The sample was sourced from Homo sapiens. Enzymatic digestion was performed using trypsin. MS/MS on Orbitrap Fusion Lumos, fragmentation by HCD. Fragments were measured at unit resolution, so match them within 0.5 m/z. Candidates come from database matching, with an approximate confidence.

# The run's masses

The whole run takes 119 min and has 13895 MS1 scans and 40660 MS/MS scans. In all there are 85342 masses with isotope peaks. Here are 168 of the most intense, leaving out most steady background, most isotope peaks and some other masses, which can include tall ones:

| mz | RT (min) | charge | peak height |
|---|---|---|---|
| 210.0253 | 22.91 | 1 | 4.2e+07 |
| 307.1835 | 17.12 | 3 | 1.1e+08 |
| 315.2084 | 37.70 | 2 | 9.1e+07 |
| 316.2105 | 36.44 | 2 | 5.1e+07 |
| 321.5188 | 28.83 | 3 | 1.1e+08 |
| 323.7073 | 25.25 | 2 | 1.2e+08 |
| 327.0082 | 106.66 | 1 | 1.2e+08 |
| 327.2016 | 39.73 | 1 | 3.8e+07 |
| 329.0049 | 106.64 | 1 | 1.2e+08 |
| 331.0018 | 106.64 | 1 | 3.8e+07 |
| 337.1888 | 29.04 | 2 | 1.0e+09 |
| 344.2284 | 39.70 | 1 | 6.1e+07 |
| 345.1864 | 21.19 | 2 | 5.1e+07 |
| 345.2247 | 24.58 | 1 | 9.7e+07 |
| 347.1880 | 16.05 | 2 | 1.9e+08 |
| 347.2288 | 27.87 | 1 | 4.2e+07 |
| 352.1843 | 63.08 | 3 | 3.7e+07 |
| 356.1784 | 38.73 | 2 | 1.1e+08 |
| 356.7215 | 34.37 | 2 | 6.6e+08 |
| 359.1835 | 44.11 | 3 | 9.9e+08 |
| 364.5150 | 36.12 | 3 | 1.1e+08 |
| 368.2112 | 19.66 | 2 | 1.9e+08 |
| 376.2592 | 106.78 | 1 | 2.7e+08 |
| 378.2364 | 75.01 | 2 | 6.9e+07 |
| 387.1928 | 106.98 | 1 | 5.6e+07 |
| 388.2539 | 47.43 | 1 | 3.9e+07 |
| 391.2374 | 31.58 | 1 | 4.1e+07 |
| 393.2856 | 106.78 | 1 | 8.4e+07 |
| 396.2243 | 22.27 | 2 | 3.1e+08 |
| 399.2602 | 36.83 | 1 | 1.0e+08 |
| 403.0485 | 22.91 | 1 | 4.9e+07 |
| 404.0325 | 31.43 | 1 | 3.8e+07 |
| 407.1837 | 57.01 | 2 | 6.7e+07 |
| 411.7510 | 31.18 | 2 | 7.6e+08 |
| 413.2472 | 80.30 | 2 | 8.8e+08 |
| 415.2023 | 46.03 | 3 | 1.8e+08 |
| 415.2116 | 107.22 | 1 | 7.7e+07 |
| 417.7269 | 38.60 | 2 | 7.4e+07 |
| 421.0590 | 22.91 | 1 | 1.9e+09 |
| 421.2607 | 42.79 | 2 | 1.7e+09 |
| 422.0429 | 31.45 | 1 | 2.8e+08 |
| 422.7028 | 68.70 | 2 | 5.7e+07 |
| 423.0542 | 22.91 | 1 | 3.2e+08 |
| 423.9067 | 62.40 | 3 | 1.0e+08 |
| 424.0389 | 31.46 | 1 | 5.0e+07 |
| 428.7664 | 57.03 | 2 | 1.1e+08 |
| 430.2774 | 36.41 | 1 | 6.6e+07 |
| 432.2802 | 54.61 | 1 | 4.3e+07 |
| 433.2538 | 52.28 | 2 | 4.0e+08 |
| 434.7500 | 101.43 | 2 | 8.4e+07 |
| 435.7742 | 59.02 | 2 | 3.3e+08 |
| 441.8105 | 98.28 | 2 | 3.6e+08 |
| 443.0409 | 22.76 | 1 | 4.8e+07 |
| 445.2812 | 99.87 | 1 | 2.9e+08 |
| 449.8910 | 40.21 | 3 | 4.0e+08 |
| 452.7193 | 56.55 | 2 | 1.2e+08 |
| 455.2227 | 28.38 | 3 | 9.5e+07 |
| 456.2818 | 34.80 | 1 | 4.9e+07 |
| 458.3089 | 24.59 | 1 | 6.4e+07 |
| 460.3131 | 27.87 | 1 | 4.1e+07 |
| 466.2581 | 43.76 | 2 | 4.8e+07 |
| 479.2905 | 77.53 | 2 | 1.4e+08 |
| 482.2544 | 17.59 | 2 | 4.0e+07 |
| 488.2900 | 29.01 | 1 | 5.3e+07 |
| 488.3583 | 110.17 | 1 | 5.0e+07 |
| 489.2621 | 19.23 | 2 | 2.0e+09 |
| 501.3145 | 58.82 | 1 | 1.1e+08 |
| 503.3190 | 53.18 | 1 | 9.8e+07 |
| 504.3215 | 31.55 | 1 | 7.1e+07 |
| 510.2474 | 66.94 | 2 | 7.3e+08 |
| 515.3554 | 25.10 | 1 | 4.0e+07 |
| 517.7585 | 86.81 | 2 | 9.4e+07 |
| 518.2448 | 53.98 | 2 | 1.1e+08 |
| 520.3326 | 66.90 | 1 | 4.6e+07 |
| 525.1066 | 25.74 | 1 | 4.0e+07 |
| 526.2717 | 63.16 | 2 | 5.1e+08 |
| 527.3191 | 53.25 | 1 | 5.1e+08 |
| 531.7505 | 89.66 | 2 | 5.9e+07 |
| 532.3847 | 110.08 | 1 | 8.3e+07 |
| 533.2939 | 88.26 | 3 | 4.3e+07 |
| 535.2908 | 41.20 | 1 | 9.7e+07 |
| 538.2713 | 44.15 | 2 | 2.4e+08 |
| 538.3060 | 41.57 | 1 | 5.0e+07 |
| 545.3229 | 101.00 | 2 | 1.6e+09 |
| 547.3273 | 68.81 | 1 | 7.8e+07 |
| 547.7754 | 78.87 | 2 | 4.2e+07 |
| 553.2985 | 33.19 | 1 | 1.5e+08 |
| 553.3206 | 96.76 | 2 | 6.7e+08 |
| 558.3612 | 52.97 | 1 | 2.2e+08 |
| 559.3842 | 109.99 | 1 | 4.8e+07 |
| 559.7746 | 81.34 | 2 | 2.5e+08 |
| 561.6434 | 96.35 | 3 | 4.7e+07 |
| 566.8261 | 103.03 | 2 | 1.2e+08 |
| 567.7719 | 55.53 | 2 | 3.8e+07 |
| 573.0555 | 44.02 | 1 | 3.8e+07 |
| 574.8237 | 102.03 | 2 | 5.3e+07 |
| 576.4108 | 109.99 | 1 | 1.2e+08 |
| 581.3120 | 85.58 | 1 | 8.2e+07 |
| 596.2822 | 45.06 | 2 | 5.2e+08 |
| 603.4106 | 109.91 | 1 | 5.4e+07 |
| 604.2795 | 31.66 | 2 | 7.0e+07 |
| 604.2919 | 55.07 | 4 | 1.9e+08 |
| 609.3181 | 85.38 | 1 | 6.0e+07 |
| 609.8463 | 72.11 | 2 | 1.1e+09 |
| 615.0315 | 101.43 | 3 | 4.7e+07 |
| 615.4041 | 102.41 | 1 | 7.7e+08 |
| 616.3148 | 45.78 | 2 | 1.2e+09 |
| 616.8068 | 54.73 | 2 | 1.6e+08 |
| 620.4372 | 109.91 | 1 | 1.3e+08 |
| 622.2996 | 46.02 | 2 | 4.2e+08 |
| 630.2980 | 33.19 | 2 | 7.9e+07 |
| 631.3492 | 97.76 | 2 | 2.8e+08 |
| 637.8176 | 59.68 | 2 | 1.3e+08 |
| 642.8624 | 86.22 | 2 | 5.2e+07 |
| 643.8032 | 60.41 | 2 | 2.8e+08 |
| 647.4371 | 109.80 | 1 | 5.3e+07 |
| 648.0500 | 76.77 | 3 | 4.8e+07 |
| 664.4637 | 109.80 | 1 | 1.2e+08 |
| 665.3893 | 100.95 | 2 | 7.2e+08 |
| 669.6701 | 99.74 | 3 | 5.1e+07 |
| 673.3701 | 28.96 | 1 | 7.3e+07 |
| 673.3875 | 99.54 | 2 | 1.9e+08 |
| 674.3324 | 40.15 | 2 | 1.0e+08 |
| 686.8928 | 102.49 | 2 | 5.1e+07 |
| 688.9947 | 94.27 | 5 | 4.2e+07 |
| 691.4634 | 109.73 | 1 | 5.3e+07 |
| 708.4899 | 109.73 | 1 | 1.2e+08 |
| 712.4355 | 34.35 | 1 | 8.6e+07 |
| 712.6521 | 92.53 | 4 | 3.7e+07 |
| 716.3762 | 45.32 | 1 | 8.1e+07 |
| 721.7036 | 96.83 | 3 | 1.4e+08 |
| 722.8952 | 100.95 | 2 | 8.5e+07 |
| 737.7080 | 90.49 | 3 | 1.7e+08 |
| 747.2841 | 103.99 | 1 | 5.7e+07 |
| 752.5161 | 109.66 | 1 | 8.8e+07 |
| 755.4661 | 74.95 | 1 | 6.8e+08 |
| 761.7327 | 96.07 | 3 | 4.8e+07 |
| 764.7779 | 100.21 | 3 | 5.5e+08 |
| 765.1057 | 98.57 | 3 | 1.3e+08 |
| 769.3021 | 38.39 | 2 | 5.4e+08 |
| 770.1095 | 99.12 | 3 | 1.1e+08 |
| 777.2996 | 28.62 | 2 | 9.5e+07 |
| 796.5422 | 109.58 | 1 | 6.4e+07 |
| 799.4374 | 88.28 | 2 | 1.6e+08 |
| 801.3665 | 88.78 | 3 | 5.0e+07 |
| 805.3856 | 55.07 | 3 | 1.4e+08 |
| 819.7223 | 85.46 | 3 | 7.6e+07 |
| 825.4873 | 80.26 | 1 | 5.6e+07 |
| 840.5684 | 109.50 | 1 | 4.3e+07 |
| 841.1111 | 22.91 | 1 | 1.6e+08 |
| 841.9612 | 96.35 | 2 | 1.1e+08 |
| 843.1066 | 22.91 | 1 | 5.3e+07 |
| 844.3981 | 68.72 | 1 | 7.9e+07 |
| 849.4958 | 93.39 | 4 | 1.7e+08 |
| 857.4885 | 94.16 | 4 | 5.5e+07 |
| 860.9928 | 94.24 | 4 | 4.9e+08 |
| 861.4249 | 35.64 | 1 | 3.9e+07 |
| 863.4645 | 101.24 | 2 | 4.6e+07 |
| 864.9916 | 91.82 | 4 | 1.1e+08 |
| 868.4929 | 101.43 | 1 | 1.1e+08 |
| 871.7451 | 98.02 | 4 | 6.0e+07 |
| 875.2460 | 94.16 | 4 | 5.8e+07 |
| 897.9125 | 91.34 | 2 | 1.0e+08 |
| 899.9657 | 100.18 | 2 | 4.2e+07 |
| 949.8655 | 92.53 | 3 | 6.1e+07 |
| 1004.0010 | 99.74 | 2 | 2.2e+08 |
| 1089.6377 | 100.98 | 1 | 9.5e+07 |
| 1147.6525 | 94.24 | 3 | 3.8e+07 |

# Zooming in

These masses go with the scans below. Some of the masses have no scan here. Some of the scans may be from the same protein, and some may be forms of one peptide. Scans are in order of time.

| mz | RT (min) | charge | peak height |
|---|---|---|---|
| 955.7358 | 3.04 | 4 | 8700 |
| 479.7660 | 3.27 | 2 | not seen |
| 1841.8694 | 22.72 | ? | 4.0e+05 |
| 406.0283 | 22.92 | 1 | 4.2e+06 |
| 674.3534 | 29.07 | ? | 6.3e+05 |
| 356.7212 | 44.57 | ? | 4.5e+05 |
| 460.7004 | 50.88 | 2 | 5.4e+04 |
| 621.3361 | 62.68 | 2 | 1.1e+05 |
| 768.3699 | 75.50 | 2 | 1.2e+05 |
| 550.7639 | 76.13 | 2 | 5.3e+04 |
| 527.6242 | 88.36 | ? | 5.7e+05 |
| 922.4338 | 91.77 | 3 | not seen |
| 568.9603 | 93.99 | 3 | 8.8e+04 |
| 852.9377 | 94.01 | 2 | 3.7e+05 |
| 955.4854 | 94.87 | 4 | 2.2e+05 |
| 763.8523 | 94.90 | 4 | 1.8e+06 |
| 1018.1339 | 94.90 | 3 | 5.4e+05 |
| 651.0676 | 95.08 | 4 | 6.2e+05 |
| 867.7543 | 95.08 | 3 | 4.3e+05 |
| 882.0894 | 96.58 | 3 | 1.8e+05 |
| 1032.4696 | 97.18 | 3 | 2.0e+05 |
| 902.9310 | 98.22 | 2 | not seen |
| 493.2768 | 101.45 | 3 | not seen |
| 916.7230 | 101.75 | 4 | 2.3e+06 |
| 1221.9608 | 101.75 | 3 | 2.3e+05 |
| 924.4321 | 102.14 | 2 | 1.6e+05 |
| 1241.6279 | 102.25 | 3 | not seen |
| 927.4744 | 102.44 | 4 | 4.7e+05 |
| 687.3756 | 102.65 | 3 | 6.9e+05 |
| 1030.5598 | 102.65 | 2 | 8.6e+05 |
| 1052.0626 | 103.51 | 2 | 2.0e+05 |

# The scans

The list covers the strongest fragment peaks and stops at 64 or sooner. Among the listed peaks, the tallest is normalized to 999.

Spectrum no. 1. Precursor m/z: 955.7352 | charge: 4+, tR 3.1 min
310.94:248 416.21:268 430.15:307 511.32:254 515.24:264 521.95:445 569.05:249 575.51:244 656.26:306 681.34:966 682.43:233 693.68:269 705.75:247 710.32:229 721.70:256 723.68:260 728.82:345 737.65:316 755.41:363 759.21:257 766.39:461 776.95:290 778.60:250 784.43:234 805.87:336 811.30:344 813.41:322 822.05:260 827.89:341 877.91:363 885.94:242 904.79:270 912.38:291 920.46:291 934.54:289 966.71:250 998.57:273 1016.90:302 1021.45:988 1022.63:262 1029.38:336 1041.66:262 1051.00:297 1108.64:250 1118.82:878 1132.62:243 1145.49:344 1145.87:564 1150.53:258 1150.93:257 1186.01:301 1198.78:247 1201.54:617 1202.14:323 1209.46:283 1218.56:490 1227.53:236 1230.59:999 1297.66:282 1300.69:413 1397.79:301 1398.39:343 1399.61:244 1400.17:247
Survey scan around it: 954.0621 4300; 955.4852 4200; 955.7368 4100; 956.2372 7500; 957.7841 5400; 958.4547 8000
Plausible peptides:
* GDFFPPERPQQLPHGLGGIGMGLGPGGQPIDANHLNK via the M+1 peak (confidence 0.50)
* GDFFPPERPQQLPHGLGGIGMGLGPGGQ(deam)PIDANHLNK (confidence 0.30)
What each peak is (best match): y4 511.32 | y10^2 575.51 | b13^2 755.41 | y7 811.30 | y9 1021.45 | b20^2 1051.00 | y10-17 1132.62 | b22^2 1145.49 | b23^2 1201.54 | b24^2 1230.59 | b28^2 1400.17

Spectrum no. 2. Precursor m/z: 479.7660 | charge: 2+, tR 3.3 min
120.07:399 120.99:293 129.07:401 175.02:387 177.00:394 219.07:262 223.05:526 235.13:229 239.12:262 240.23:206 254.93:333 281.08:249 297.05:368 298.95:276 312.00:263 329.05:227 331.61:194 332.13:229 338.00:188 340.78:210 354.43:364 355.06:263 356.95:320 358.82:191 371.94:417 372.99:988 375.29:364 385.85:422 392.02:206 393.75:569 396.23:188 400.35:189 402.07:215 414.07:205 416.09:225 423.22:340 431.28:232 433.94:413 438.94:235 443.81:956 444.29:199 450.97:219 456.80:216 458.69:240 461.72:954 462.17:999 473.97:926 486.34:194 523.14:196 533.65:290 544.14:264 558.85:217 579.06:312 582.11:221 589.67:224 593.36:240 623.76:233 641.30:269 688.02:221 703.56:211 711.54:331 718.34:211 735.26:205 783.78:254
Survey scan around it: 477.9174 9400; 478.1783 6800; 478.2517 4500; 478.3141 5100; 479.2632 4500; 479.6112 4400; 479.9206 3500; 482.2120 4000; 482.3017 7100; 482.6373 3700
Plausible peptides: none found

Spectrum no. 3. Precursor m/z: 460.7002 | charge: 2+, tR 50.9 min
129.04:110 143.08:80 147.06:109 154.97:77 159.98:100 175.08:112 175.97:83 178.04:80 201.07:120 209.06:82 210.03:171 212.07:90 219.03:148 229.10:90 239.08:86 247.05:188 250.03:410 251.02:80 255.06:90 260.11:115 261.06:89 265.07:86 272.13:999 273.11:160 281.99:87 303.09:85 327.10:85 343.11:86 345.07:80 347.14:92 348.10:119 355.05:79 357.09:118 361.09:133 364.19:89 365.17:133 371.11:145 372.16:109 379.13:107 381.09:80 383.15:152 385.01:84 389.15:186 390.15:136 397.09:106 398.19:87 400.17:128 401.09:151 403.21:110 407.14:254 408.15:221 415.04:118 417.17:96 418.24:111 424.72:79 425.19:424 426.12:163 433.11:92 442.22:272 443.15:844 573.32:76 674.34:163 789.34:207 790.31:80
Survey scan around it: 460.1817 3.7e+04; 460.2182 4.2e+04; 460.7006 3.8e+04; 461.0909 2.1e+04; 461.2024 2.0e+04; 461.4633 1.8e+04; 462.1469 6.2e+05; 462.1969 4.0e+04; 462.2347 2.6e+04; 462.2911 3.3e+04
Plausible peptides:
* MDTWDPR (confidence 0.98)
What each peak is: y1 175.08 | a2 219.03 | b2-18 229.10 | b2 247.05 | y2 272.13 | b3 348.10 | y4 573.32 | y5 674.34 | y6 789.34 | y6 M+1 790.31

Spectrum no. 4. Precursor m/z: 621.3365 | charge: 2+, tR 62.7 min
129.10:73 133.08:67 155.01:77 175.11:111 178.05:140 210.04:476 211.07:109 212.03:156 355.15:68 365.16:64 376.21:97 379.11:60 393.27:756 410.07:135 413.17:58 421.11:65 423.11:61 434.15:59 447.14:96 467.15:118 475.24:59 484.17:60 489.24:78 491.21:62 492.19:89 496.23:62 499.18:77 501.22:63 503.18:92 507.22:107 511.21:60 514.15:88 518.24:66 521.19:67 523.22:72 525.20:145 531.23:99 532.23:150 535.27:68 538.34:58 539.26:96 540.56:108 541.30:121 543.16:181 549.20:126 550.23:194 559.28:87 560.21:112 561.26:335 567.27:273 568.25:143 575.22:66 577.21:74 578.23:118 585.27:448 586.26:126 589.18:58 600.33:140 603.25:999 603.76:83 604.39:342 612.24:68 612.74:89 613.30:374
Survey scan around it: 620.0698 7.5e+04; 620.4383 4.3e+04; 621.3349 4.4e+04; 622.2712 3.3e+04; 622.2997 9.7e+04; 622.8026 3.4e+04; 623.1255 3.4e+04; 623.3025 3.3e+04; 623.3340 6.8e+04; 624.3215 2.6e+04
Plausible peptides: no reliable match

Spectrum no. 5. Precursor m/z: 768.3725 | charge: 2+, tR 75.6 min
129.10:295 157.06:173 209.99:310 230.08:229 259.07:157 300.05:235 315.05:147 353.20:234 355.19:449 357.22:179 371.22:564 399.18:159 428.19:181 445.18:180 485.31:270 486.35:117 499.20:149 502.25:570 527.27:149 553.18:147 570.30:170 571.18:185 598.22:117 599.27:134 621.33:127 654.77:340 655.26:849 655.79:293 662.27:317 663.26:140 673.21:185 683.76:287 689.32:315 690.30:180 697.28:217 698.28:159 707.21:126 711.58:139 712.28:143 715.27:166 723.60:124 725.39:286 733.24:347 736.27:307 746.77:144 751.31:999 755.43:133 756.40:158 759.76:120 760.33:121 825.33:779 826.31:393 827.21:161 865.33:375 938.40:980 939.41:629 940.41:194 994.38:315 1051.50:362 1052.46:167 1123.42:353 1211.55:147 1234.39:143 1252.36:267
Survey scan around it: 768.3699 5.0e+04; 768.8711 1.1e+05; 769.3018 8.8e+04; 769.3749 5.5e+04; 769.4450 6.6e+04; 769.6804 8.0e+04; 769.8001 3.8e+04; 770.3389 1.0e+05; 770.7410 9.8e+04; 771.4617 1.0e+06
Plausible peptides:
* LGGPC(cam)ILYC(cam)GPSNK (confidence 0.99)
What each peak is: y1-18 129.10 | y4-17 428.19 | y4 445.18 | b5 or y5-17 485.31 | y5 502.25 | a6 570.30 | b6 598.22 | y11^2 655.26 | y6 662.27 | y6 M+1 663.26 | y7 825.33 | y7 M+1 826.31 | y8 938.40 | y8 M+1 939.41 | y9 1051.50 | y9 M+1 1052.46 | y10 1211.55

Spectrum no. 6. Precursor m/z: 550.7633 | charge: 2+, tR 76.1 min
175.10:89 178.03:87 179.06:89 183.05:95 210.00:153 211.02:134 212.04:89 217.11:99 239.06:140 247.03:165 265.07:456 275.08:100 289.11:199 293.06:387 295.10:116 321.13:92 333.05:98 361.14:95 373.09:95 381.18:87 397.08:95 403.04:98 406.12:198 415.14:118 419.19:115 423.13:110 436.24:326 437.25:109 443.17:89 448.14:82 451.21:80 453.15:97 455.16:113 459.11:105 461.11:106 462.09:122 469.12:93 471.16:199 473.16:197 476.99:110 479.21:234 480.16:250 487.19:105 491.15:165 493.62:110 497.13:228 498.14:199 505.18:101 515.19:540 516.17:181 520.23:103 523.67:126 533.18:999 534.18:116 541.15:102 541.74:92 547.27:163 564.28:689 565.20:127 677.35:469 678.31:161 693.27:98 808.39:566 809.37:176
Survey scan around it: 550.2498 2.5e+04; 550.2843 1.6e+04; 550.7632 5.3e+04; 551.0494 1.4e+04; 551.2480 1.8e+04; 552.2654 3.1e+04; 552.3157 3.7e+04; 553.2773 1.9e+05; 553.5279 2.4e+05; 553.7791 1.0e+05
Plausible peptides:
* EYMIQFNR (confidence 0.99)
What each peak is: y1 175.10 | a2 265.07 | b2-18 275.08 | y2 289.11 | b2 293.06 | b3-18 406.12 | y3-17 419.19 | y3 436.24 | y3 M+1 437.25 | precursor-18^2 541.74 | y4-17 547.27 | y4 564.28 | y4 M+1 565.20 | y5 677.35 | y5 M+1 678.31 | y6 808.39 | y6 M+1 809.37

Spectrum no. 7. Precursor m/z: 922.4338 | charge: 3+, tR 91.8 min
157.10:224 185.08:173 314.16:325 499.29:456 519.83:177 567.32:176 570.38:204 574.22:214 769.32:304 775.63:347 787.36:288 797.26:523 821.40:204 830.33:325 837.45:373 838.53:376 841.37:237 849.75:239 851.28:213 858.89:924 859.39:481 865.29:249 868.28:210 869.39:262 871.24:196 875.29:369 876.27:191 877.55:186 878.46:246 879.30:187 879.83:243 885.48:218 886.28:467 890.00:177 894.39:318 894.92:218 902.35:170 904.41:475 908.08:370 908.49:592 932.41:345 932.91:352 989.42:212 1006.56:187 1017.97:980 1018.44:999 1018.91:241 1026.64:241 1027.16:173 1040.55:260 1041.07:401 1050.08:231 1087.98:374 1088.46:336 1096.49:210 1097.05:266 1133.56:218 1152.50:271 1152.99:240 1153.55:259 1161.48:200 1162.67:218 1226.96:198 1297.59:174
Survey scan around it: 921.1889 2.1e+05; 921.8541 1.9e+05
Plausible peptides:
* AIEMER(cit)GNFGGSFAGSFGGAGGHAPGVAR (confidence 0.75)
* AIEMERGN(deam)FGGSFAGSFGGAGGHAPGVAR (confidence 0.15)
The peaks do not settle the modification site.
What each peak is (best match): a2 or y1-18 157.10 | b2 185.08 | b3 314.16 | y5 499.29 | y6 570.38 | b5 574.22 | y9 821.40 | y19^2 830.33 | y20^2 858.89 | b8 902.35 | y21^2 932.91 | y22^2 or y12-17 989.42 | y12 1006.56 | y23^2 1018.44 | b10-18 1088.46 | y24^2 1096.49 | y25^2 1161.48 | y26^2 1226.96 | y15 1297.59

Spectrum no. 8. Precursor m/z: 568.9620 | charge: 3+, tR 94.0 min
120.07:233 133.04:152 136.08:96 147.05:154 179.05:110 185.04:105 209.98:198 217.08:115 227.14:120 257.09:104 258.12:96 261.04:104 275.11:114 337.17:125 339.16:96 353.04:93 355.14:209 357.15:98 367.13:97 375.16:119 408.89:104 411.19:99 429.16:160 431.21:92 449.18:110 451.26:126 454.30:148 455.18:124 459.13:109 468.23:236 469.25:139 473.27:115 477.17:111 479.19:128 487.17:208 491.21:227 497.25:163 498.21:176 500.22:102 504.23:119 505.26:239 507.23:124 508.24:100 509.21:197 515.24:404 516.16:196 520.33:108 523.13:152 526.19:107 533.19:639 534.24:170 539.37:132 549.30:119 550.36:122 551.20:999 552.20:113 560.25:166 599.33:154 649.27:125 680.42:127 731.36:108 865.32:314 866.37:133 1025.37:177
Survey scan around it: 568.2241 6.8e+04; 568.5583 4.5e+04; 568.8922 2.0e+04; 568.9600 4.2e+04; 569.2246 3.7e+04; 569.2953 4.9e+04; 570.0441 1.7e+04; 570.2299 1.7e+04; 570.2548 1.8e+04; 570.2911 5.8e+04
Plausible peptides:
* QLILVLC(cam)SEENMQK (confidence 0.99)
What each peak is: y1 147.05 | y2-18 257.09 | y2 275.11 | b3-18 337.17 | b3 355.14 | b4-17 451.26 | b4 468.23 | a5 539.37 | b5-18 549.30 | y5 649.27 | b6 680.42 | y7 865.32 | y7 M+1 866.37 | y8 1025.37

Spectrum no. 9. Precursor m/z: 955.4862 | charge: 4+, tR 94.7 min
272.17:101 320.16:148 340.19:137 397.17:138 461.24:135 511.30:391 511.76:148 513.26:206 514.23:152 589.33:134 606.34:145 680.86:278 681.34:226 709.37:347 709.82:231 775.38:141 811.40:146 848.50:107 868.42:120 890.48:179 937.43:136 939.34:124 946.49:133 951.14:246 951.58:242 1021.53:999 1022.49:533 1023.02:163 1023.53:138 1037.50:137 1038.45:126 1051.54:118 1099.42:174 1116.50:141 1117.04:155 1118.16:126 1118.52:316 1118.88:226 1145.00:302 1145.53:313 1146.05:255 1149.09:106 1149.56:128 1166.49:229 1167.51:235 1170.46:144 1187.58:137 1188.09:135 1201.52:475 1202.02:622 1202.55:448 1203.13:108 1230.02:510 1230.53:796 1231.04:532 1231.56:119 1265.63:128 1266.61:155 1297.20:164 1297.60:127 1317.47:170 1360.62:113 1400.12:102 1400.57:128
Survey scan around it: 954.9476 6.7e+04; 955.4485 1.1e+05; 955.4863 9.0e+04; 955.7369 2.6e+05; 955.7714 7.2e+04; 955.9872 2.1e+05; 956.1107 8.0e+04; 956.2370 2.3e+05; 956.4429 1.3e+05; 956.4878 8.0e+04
Plausible peptides:
* GDFFPPERPQQLPHGLGGIGMGLGPGGQPIDANHLNK (confidence 0.90)
What each peak is: b3 320.16 | y4 511.30 | y13^2 680.86 | y14^2 709.37 | y7 811.40 | b17^2 937.43 | b8 946.49 | precursor-18^4 951.14 | y9 1021.53 | b19^2 1023.02 | b21^2 1117.04 | y33^3 1118.52 | b22^2 1145.53 | y10 1149.56 | y34^3 1167.51 | b23^2 1202.02 | b24^2 1230.53 | y13 1360.62 | b28^2 1400.12

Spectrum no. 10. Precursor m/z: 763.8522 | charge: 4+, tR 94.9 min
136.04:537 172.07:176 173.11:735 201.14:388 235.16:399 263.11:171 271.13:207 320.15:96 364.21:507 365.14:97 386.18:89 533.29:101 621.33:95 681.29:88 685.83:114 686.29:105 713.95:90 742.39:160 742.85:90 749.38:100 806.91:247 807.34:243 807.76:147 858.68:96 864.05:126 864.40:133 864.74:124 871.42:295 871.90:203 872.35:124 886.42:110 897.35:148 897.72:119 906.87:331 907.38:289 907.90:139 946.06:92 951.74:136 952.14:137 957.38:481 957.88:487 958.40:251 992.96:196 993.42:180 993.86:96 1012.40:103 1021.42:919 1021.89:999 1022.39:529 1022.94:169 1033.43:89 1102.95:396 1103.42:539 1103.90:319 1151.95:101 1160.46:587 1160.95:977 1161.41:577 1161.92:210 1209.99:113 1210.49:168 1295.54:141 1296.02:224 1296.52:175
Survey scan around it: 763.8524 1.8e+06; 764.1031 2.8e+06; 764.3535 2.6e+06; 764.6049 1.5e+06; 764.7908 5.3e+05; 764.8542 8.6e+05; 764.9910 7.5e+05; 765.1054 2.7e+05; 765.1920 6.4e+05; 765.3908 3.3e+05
Plausible peptides:
* SIYVGNVDYGATAEELEAHFHGC(cam)GSVNR (confidence 0.99)
What each peak is: imm. Y 136.04 | a2 173.11 | b2 201.14 | y2-18 271.13 | b3 364.21 | b3 M+1 365.14 | y12^2 685.83 | y13^2 742.39 | y7 749.38 | y14^2 806.91 | y24^3 864.40 | y15^2 871.42 | y8 886.42 | y25^3 or b17-18^2 897.35 | y16^2 907.38 | y26^3 951.74 | y17^2 957.88 | y18^2 992.96 | y19^2 1021.89 | y9 1033.43 | y20^2 1103.42 | y21^2 1160.95 | y22^2 1210.49 | y24^2 1296.02

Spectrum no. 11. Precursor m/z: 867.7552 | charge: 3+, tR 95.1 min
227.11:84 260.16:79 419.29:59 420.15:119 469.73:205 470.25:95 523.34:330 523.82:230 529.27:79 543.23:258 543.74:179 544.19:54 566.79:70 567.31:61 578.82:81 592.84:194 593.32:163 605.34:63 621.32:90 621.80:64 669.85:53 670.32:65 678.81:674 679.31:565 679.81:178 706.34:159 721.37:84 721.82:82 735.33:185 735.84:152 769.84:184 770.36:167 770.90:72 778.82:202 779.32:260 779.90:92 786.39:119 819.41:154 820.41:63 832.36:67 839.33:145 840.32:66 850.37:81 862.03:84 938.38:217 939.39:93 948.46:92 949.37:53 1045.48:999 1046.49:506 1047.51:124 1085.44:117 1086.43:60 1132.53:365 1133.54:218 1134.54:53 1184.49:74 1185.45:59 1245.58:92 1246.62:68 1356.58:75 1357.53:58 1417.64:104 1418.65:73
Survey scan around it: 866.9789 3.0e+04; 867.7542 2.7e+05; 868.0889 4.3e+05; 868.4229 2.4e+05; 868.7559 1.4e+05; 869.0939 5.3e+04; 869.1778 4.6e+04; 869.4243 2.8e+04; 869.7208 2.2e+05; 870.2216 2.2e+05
Plausible peptides:
* DTSNHFHVFVGDLSPEITTEDIK (confidence 0.99)
What each peak is: y2 260.16 | b7^2 420.15 | b8^2 469.73 | y9^2 523.34 | b9^2 543.23 | y10^2 566.79 | b10^2 592.84 | y5 605.34 | b11^2 621.32 | b12-18^2 669.85 | b12^2 678.81 | y6 706.34 | b13^2 735.33 | b14-18^2 769.84 | b14^2 779.32 | y7 819.41 | y7 M+1 820.41 | y15^2 832.36 | b7 839.33 | b7 M+1 840.32 | precursor-18^3 862.03 | b8 938.38 | b8 M+1 939.39 | y8 948.46 | y8 M+1 949.37 | y9 1045.48 | y9 M+1 1046.49 | b9 1085.44 | b9 M+1 1086.43 | y10 1132.53 | y10 M+1 1133.54 | b10 1184.49 | b10 M+1 1185.45 | y11 1245.58 | y11 M+1 1246.62 | b12 1356.58 | b12 M+1 1357.53 | y13 1417.64 | y13 M+1 1418.65

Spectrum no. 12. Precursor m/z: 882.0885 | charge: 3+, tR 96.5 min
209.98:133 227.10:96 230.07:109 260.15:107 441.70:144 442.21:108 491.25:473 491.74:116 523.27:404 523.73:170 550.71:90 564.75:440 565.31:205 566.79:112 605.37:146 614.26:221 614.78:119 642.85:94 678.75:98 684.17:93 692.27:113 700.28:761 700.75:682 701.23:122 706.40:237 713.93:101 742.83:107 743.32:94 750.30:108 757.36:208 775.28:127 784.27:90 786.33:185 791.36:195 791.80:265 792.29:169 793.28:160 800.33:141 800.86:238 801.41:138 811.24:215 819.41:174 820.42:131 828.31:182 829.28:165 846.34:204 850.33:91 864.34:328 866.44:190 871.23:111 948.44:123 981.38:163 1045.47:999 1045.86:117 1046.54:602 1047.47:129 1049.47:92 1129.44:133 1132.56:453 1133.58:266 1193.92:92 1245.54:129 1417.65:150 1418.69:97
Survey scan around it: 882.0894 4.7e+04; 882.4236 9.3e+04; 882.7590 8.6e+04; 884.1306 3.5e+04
Plausible peptides: no confident match

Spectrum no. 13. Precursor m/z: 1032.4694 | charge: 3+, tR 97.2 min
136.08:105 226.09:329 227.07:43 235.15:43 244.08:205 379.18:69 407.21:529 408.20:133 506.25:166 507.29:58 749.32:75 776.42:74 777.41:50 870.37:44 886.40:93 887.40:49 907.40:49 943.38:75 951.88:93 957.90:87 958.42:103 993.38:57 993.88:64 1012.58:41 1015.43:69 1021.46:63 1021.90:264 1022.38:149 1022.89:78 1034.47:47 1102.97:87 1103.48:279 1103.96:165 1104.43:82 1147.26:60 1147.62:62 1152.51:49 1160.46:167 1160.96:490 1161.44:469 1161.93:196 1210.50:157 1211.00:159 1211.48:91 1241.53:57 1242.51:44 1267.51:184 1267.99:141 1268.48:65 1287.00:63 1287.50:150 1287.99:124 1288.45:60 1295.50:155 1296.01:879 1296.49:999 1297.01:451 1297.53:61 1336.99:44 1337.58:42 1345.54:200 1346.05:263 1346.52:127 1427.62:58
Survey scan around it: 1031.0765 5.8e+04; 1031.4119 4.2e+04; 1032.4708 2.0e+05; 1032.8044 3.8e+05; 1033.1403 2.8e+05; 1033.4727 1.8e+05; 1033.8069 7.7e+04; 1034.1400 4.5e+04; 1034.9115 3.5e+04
Compared with scan 10, the neutral mass is about 43.01 Da heavier. Shared peaks include that scan's y7, y8, y17^2, y19^2, y20^2, y21^2, y22^2 and y24^2. Shifted by that mass: scan 10's b2 to 244.08, b3 to 407.21.
Plausible peptides:
* (carb)-SIYVGNVDYGATAEELEAHFHGC(cam)GSVNR (confidence 0.85)
What each peak is: imm. Y 136.08 | b2-18 226.09 | b2 244.08 | a3 379.18 | b3 407.21 | b3 M+1 408.20 | b4 506.25 | b4 M+1 507.29 | y7 749.32 | b7 776.42 | y8 886.40 | y8 M+1 887.40 | y17^2 957.90 | y19-18^2 1012.58 | y9-18 1015.43 | y19^2 1021.90 | y20^2 1103.48 | y10-18 1152.51 | y21^2 1160.96 | y22^2 1210.50 | y11 1241.53 | y11 M+1 1242.51 | y23^2 1267.51 | y24^2 1296.01 | b13-17 1337.58 | y25^2 or b25-18^2 1345.54

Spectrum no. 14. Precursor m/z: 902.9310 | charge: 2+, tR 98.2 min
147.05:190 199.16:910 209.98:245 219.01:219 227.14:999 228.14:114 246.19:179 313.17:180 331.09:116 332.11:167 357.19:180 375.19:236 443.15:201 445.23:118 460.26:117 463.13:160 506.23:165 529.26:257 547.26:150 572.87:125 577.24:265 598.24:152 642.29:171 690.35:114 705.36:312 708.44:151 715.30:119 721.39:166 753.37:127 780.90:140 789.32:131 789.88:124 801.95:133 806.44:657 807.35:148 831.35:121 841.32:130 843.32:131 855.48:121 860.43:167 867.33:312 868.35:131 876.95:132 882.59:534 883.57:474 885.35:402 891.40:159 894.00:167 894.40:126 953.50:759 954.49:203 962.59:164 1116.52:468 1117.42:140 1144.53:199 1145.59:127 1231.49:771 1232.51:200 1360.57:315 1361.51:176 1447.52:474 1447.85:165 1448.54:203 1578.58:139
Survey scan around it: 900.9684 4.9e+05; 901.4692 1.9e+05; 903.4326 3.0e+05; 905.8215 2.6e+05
Plausible peptides:
* LLMSEDYFTQAMEVK (confidence 0.99)
What each peak is: y1 147.05 | a2 199.16 | b2 227.14 | y2 246.19 | y3-18 357.19 | y3 375.19 | b4 445.23 | y4 506.23 | y5 577.24 | y6 705.36 | y12-18^2 715.30 | y7-17 789.32 | y13^2 789.88 | y7 806.44 | y7 M+1 807.35 | precursor-18^2 894.00 | y8 953.50 | y8 M+1 954.49 | y9 1116.52 | y9 M+1 1117.42 | y10 1231.49 | y10 M+1 1232.51 | y11 1360.57 | y11 M+1 1361.51 | y12 1447.52 | y13 1578.58

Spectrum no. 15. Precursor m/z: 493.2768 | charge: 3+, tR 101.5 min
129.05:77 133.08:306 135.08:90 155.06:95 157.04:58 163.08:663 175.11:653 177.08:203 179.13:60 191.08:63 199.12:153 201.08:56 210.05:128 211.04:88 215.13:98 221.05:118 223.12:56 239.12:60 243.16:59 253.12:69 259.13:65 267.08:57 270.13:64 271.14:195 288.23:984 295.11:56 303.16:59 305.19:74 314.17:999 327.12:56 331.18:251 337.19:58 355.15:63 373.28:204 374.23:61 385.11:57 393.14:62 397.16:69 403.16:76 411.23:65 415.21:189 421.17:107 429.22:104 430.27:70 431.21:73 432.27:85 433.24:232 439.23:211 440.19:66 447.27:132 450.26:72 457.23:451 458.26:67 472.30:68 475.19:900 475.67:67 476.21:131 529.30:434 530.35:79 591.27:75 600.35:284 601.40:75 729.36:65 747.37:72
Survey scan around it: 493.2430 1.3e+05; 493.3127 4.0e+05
Plausible peptides:
* (carb)-LKEVFSMAGVVVR (confidence 0.85)
What each peak is: a1 129.05 | y1 175.11 | y3 373.28 | b3-17 397.16 | y4 472.30 | b8^2 475.19 | y5 529.30 | y5 M+1 530.35 | y6 600.35 | y6 M+1 601.40 | b6 747.37

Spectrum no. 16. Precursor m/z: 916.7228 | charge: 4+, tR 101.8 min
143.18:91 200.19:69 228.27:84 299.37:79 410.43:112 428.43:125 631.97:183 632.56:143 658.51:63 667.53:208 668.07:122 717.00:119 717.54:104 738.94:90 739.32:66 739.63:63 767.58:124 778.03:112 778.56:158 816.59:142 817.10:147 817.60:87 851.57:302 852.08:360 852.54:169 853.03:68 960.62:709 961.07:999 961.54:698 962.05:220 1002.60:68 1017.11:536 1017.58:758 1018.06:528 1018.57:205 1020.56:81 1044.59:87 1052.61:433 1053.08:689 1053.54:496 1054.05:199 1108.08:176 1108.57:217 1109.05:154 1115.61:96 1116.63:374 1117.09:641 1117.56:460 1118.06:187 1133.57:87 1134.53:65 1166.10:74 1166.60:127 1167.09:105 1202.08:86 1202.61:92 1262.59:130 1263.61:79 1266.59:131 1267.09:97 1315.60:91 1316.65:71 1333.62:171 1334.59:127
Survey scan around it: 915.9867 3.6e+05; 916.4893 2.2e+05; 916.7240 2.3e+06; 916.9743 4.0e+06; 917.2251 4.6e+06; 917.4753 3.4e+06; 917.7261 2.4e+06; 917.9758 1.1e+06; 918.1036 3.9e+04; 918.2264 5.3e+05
Plausible peptides:
* GIGTVTFEQSIEAVQAISMFNGQLLFDRPMHVK (confidence 0.90)
What each peak is: a2 143.18 | a3 200.19 | b3 or y2-18 228.27 | b5 428.43 | b12^2 631.97 | b13^2 667.53 | b14^2 717.00 | y6 767.58 | y13^2 or y20^3 778.03 | b16^2 816.59 | y14^2 851.57 | y16^2 960.62 | b10-18 1002.60 | y17^2 1017.11 | b10 1020.56 | y18^2 1052.61 | b11-18 1115.61 | y19^2 1116.63 | b11 1133.57 | b11 M+1 1134.53 | y20^2 1166.60 | y21^2 1202.08 | b12 1262.59 | b12 M+1 1263.61 | y22^2 1266.59 | b13-18 1315.60 | b13 1333.62 | b13 M+1 1334.59

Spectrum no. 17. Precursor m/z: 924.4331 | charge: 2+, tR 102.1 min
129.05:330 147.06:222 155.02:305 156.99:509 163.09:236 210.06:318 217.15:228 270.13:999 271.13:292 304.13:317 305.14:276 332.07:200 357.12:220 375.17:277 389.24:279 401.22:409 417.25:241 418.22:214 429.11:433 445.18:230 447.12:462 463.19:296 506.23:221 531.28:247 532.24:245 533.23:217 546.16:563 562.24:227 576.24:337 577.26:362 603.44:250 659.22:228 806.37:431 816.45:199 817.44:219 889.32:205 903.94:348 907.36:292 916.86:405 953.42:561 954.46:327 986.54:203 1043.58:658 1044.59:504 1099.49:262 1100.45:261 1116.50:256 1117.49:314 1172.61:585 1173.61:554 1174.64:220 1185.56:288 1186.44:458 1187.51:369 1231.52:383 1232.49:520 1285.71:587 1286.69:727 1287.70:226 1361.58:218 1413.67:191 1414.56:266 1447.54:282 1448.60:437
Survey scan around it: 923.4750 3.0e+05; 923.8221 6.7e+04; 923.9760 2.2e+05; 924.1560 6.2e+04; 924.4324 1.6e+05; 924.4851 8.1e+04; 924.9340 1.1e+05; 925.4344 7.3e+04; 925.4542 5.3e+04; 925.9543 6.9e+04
Compared with scan 14, the neutral mass is about 43.00 Da heavier. Shared peaks include scan 14's y3, y4, y5, y7, y8, y9, y10 and y12. Moved by the same mass: that scan's b2 to 270.13.
Plausible peptides:
* (carb)-LLMSEDYFTQAMEVK (confidence 0.90)
What each peak is: a1 129.05 | y1 147.06 | b1 156.99 | b2 270.13 | y3-18 357.12 | y3 375.17 | b3 401.22 | y4 506.23 | y5 577.26 | y7 806.37 | y8 953.42 | y8 M+1 954.46 | y9-17 1099.49 | y9 1116.50 | y10 1231.52 | y12 1447.54

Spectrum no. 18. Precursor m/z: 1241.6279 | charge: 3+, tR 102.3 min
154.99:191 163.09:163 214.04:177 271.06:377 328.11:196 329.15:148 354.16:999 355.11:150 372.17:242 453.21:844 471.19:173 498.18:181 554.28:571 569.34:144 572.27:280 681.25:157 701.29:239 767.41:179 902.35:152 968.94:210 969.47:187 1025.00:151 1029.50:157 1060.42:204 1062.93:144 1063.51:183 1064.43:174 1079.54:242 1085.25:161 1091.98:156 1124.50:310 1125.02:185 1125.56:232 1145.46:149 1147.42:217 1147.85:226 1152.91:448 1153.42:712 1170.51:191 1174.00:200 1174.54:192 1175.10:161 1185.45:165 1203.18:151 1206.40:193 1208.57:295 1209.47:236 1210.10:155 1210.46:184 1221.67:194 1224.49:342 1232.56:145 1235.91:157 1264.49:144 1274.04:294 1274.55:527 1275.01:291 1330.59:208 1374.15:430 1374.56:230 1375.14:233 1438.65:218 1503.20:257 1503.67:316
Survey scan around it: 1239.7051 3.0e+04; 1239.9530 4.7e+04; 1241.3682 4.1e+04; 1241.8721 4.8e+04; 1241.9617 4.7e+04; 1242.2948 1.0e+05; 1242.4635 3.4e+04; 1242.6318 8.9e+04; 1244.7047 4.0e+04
Plausible peptides:
* (carb)-GIGTVTFEQSIEAVQAISM(ox)FNGQLLFDRPMHVK (confidence 0.85)
What each peak is: b2 214.04 | b3 271.06 | b4-18 354.16 | b4-18 M+1 355.11 | b4 372.17 | b5-18 453.21 | b5 471.19 | b6-18 554.28 | b6 572.27 | b7-18 701.29 | y6 767.41 | y16^2 968.94 | y17^2 1025.00 | y8 1029.50 | y18^2 1060.42 | b10 1063.51 | b20^2 1085.25 | y19^2 1124.50 | b22^2 1170.51 | y20^2 1174.00 | y32^3 1208.57 | y21^2 1210.10 | precursor-18^3 1235.91 | y22^2 1274.55 | y23^2 1330.59 | y24^2 1374.15 | y25^2 1438.65 | y26^2 1503.20

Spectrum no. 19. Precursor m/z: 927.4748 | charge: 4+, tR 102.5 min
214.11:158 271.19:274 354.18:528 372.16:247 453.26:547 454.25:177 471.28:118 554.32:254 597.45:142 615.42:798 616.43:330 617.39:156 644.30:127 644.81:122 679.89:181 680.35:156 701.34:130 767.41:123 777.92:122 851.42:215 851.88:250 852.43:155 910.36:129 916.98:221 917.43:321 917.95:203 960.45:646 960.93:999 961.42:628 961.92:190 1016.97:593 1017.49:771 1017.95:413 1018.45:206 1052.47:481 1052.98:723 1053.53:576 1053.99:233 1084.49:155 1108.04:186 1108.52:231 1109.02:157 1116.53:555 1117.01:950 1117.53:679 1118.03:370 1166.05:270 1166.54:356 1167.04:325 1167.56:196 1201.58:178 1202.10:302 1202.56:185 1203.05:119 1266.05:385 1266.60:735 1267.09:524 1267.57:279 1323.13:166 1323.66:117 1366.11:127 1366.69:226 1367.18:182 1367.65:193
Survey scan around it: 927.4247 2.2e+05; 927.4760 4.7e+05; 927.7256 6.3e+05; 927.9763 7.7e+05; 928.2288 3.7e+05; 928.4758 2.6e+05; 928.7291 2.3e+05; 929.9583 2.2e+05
Compared with scan 18, this peptide measures about 15.99 Da lighter. Shared peaks include that scan's b2, b3, b4, b5 and y6. Moved by the same mass, divided by the ion's charge: that scan's y16^2 to 960.93, y17^2 to 1017.49, y21^2 to 1202.10, y22^2 to 1266.60, y24^2 to 1366.11.
Plausible peptides:
* (carb)-GIGTVTFEQSIEAVQAISMFNGQLLFDRPMHVK (confidence 0.75)
What each peak is: b2 214.11 | b3 271.19 | b4-18 354.18 | b4 372.16 | b5-18 453.26 | b5-18 M+1 454.25 | b5 471.28 | b6-18 554.32 | b7-18 701.34 | y6 767.41 | y13^2 or y20^3 777.92 | y14^2 851.42 | y15^2 916.98 | y16^2 960.93 | y17^2 1017.49 | y18^2 1052.98 | y19^2 1117.01 | y20^2 1166.54 | y21^2 1202.10 | y22^2 1266.60 | y23^2 1323.13 | y24^2 1366.11

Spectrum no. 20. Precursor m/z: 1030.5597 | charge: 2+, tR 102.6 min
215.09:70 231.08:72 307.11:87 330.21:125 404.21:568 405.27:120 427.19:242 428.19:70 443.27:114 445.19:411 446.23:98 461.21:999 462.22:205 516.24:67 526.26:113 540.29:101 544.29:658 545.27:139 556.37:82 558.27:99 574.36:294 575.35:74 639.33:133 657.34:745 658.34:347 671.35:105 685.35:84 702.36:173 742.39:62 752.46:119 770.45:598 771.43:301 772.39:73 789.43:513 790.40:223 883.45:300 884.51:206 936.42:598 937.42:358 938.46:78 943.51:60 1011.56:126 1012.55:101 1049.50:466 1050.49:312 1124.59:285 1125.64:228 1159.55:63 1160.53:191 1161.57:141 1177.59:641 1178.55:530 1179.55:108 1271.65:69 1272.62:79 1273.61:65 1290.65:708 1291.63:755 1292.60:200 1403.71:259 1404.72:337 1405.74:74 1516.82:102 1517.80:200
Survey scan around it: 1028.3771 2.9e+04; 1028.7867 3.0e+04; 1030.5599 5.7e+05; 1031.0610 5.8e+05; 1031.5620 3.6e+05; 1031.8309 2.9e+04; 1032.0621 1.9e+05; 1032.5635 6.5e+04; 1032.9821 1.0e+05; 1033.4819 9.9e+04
Plausible peptides:
* DVTEVLILQLFSQIGPC(cam)K (confidence 0.99)
What each peak is: b2 215.09 | y2 307.11 | y3 404.21 | y3 M+1 405.27 | b4-18 427.19 | y4-18 443.27 | b4 445.19 | b4 M+1 446.23 | y4 461.21 | y4 M+1 462.22 | a5 516.24 | b5-18 526.26 | b5 544.29 | b5 M+1 545.27 | y5-18 556.37 | y5 574.36 | y5 M+1 575.35 | b6-18 639.33 | b6 657.34 | b6 M+1 658.34 | y6-17 685.35 | y6 702.36 | a7 742.39 | b7-18 752.46 | b7 770.45 | b7 M+1 771.43 | y7 789.43 | y7 M+1 790.40 | b8 883.45 | b8 M+1 884.51 | y8 936.42 | y8 M+1 937.42 | b9 1011.56 | b9 M+1 1012.55 | y9 1049.50 | y9 M+1 1050.49 | b10 1124.59 | b10 M+1 1125.64 | y10-18 1159.55 | y10-17 1160.53 | y10-17 M+1 1161.57 | y10 1177.59 | y10 M+1 1178.55 | b11 1271.65 | y11-18 1272.62 | y11 1290.65 | y12 1403.71 | y13 1516.82

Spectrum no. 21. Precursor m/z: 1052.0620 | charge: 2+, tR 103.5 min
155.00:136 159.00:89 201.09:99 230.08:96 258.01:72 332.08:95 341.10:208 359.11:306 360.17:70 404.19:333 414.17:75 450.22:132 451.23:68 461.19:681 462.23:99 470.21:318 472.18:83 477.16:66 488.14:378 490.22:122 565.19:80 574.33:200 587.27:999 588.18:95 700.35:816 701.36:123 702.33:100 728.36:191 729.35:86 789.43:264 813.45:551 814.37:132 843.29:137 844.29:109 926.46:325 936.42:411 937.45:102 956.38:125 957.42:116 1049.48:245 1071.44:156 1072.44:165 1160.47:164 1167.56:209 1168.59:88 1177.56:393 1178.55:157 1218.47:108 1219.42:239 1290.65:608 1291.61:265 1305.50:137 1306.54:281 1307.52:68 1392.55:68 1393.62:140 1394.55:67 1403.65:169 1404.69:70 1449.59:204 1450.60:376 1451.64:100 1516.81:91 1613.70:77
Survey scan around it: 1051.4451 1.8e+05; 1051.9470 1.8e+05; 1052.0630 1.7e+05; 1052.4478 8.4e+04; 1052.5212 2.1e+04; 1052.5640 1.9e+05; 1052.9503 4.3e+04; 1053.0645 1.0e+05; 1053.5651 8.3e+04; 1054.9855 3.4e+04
Against scan 20, this peptide measures about 43.00 Da heavier. The peaks in common include that scan's y6, y7, y8, y9, y10, y11, y12 and y13. Moved by the same mass: scan 20's b2 to 258.01, b4 to 488.14, b5 to 587.27, b6 to 700.35, b7 to 813.45.
Plausible peptides:
* (carb)-DVTEVLILQLFSQIGPC(cam)K (confidence 0.90)
What each peak is: b1 159.00 | a2 230.08 | b2 258.01 | b3-18 341.10 | b3 359.11 | b3 M+1 360.17 | y3 404.19 | y4 461.19 | y4 M+1 462.23 | b4-18 470.21 | b4 488.14 | y5 574.33 | b5 587.27 | b5 M+1 588.18 | b6 700.35 | b6 M+1 701.36 | y6 702.33 | y7 789.43 | b7 813.45 | b7 M+1 814.37 | b8 926.46 | y8 936.42 | y8 M+1 937.45 | y9 1049.48 | y10-17 1160.47 | b10 1167.56 | b10 M+1 1168.59 | y10 1177.56 | y10 M+1 1178.55 | y11 1290.65 | y11 M+1 1291.61 | y12 1403.65 | y12 M+1 1404.69 | y13 1516.81

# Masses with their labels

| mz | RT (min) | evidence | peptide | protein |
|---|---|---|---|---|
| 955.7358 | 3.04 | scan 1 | GDFFPPERPQQLPHGLGGIGMGLGPGGQPIDANHLNK via the M+1 peak (only a guess) | HNRNPM, if the peptide is right |
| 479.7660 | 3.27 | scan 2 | unknown | - |
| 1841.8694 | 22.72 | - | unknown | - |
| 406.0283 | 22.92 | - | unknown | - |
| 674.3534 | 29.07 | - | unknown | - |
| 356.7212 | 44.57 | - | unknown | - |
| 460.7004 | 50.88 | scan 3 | MDTWDPR | HELZ2 |
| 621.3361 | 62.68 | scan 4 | unknown | - |
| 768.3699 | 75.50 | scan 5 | LGGPC(cam)ILYC(cam)GPSNK | HELZ2 |
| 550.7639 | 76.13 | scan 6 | EYMIQFNR | HELZ2 |
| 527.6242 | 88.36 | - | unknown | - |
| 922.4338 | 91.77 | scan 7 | AIEMER(cit)GNFGGSFAGSFGGAGGHAPGVAR (site uncertain) | HNRNPM |
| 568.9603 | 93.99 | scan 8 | QLILVLC(cam)SEENMQK | LRPPRC |
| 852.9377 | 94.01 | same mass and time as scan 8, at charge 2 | QLILVLC(cam)SEENMQK | LRPPRC |
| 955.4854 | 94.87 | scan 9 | GDFFPPERPQQLPHGLGGIGMGLGPGGQPIDANHLNK | HNRNPM |
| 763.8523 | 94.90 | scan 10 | SIYVGNVDYGATAEELEAHFHGC(cam)GSVNR | PABPN1 (or a close relative) |
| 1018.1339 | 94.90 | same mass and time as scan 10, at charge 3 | SIYVGNVDYGATAEELEAHFHGC(cam)GSVNR | PABPN1 (or a close relative) |
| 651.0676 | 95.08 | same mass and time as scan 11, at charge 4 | DTSNHFHVFVGDLSPEITTEDIK | TIAL1 |
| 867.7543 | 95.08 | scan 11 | DTSNHFHVFVGDLSPEITTEDIK | TIAL1 |
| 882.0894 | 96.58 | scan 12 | unknown | - |
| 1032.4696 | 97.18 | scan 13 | (carb)-SIYVGNVDYGATAEELEAHFHGC(cam)GSVNR | PABPN1 (or a close relative) |
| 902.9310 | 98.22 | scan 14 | LLMSEDYFTQAMEVK | LRPPRC |
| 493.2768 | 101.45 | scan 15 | (carb)-LKEVFSMAGVVVR | HNRNPM |
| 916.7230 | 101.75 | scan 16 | GIGTVTFEQSIEAVQAISMFNGQLLFDRPMHVK | HNRNPM |
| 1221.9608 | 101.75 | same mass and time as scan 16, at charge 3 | GIGTVTFEQSIEAVQAISMFNGQLLFDRPMHVK | HNRNPM |
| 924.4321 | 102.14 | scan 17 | (carb)-LLMSEDYFTQAMEVK | LRPPRC |
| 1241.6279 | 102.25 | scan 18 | (carb)-GIGTVTFEQSIEAVQAISM(ox)FNGQLLFDRPMHVK | HNRNPM |
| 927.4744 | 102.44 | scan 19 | (carb)-GIGTVTFEQSIEAVQAISMFNGQLLFDRPMHVK (uncertain) | HNRNPM, if the peptide is right |
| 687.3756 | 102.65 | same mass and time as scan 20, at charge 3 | DVTEVLILQLFSQIGPC(cam)K | TIAL1 |
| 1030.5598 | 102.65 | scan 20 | DVTEVLILQLFSQIGPC(cam)K | TIAL1 |
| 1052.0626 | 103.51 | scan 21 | (carb)-DVTEVLILQLFSQIGPC(cam)K | TIAL1 |

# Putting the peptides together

- Scans 3, 5 and 6: 3 peptides of 3'-5' exoribonuclease HELZ2 (HELZ2, Q9BYK8). These scans cover residues 1455-1461, 1774-1781 and 2458-2471 of its 2896 residues.
- Scans 7, 9, 15, 16 and 18: 4 peptides of Heterogeneous nuclear ribonucleoprotein M (HNRNPM, P52272). These scans cover residues 220-232, 245-277, 286-322 and 622-650 of its 730 residues. Scans 1 and 19 may belong here too.
- Scans 8, 14 and 17: 2 peptides of Leucine-rich PPR motif-containing protein, mitochondrial (LRPPRC, P42704). These scans cover residues 684-697 and 1076-1090 of its 1394 residues.
- Scans 11, 20 and 21: 2 peptides of Nucleolysin TIAR (TIAL1, Q01085). These scans cover residues 19-36 and 92-114 of its 375 residues.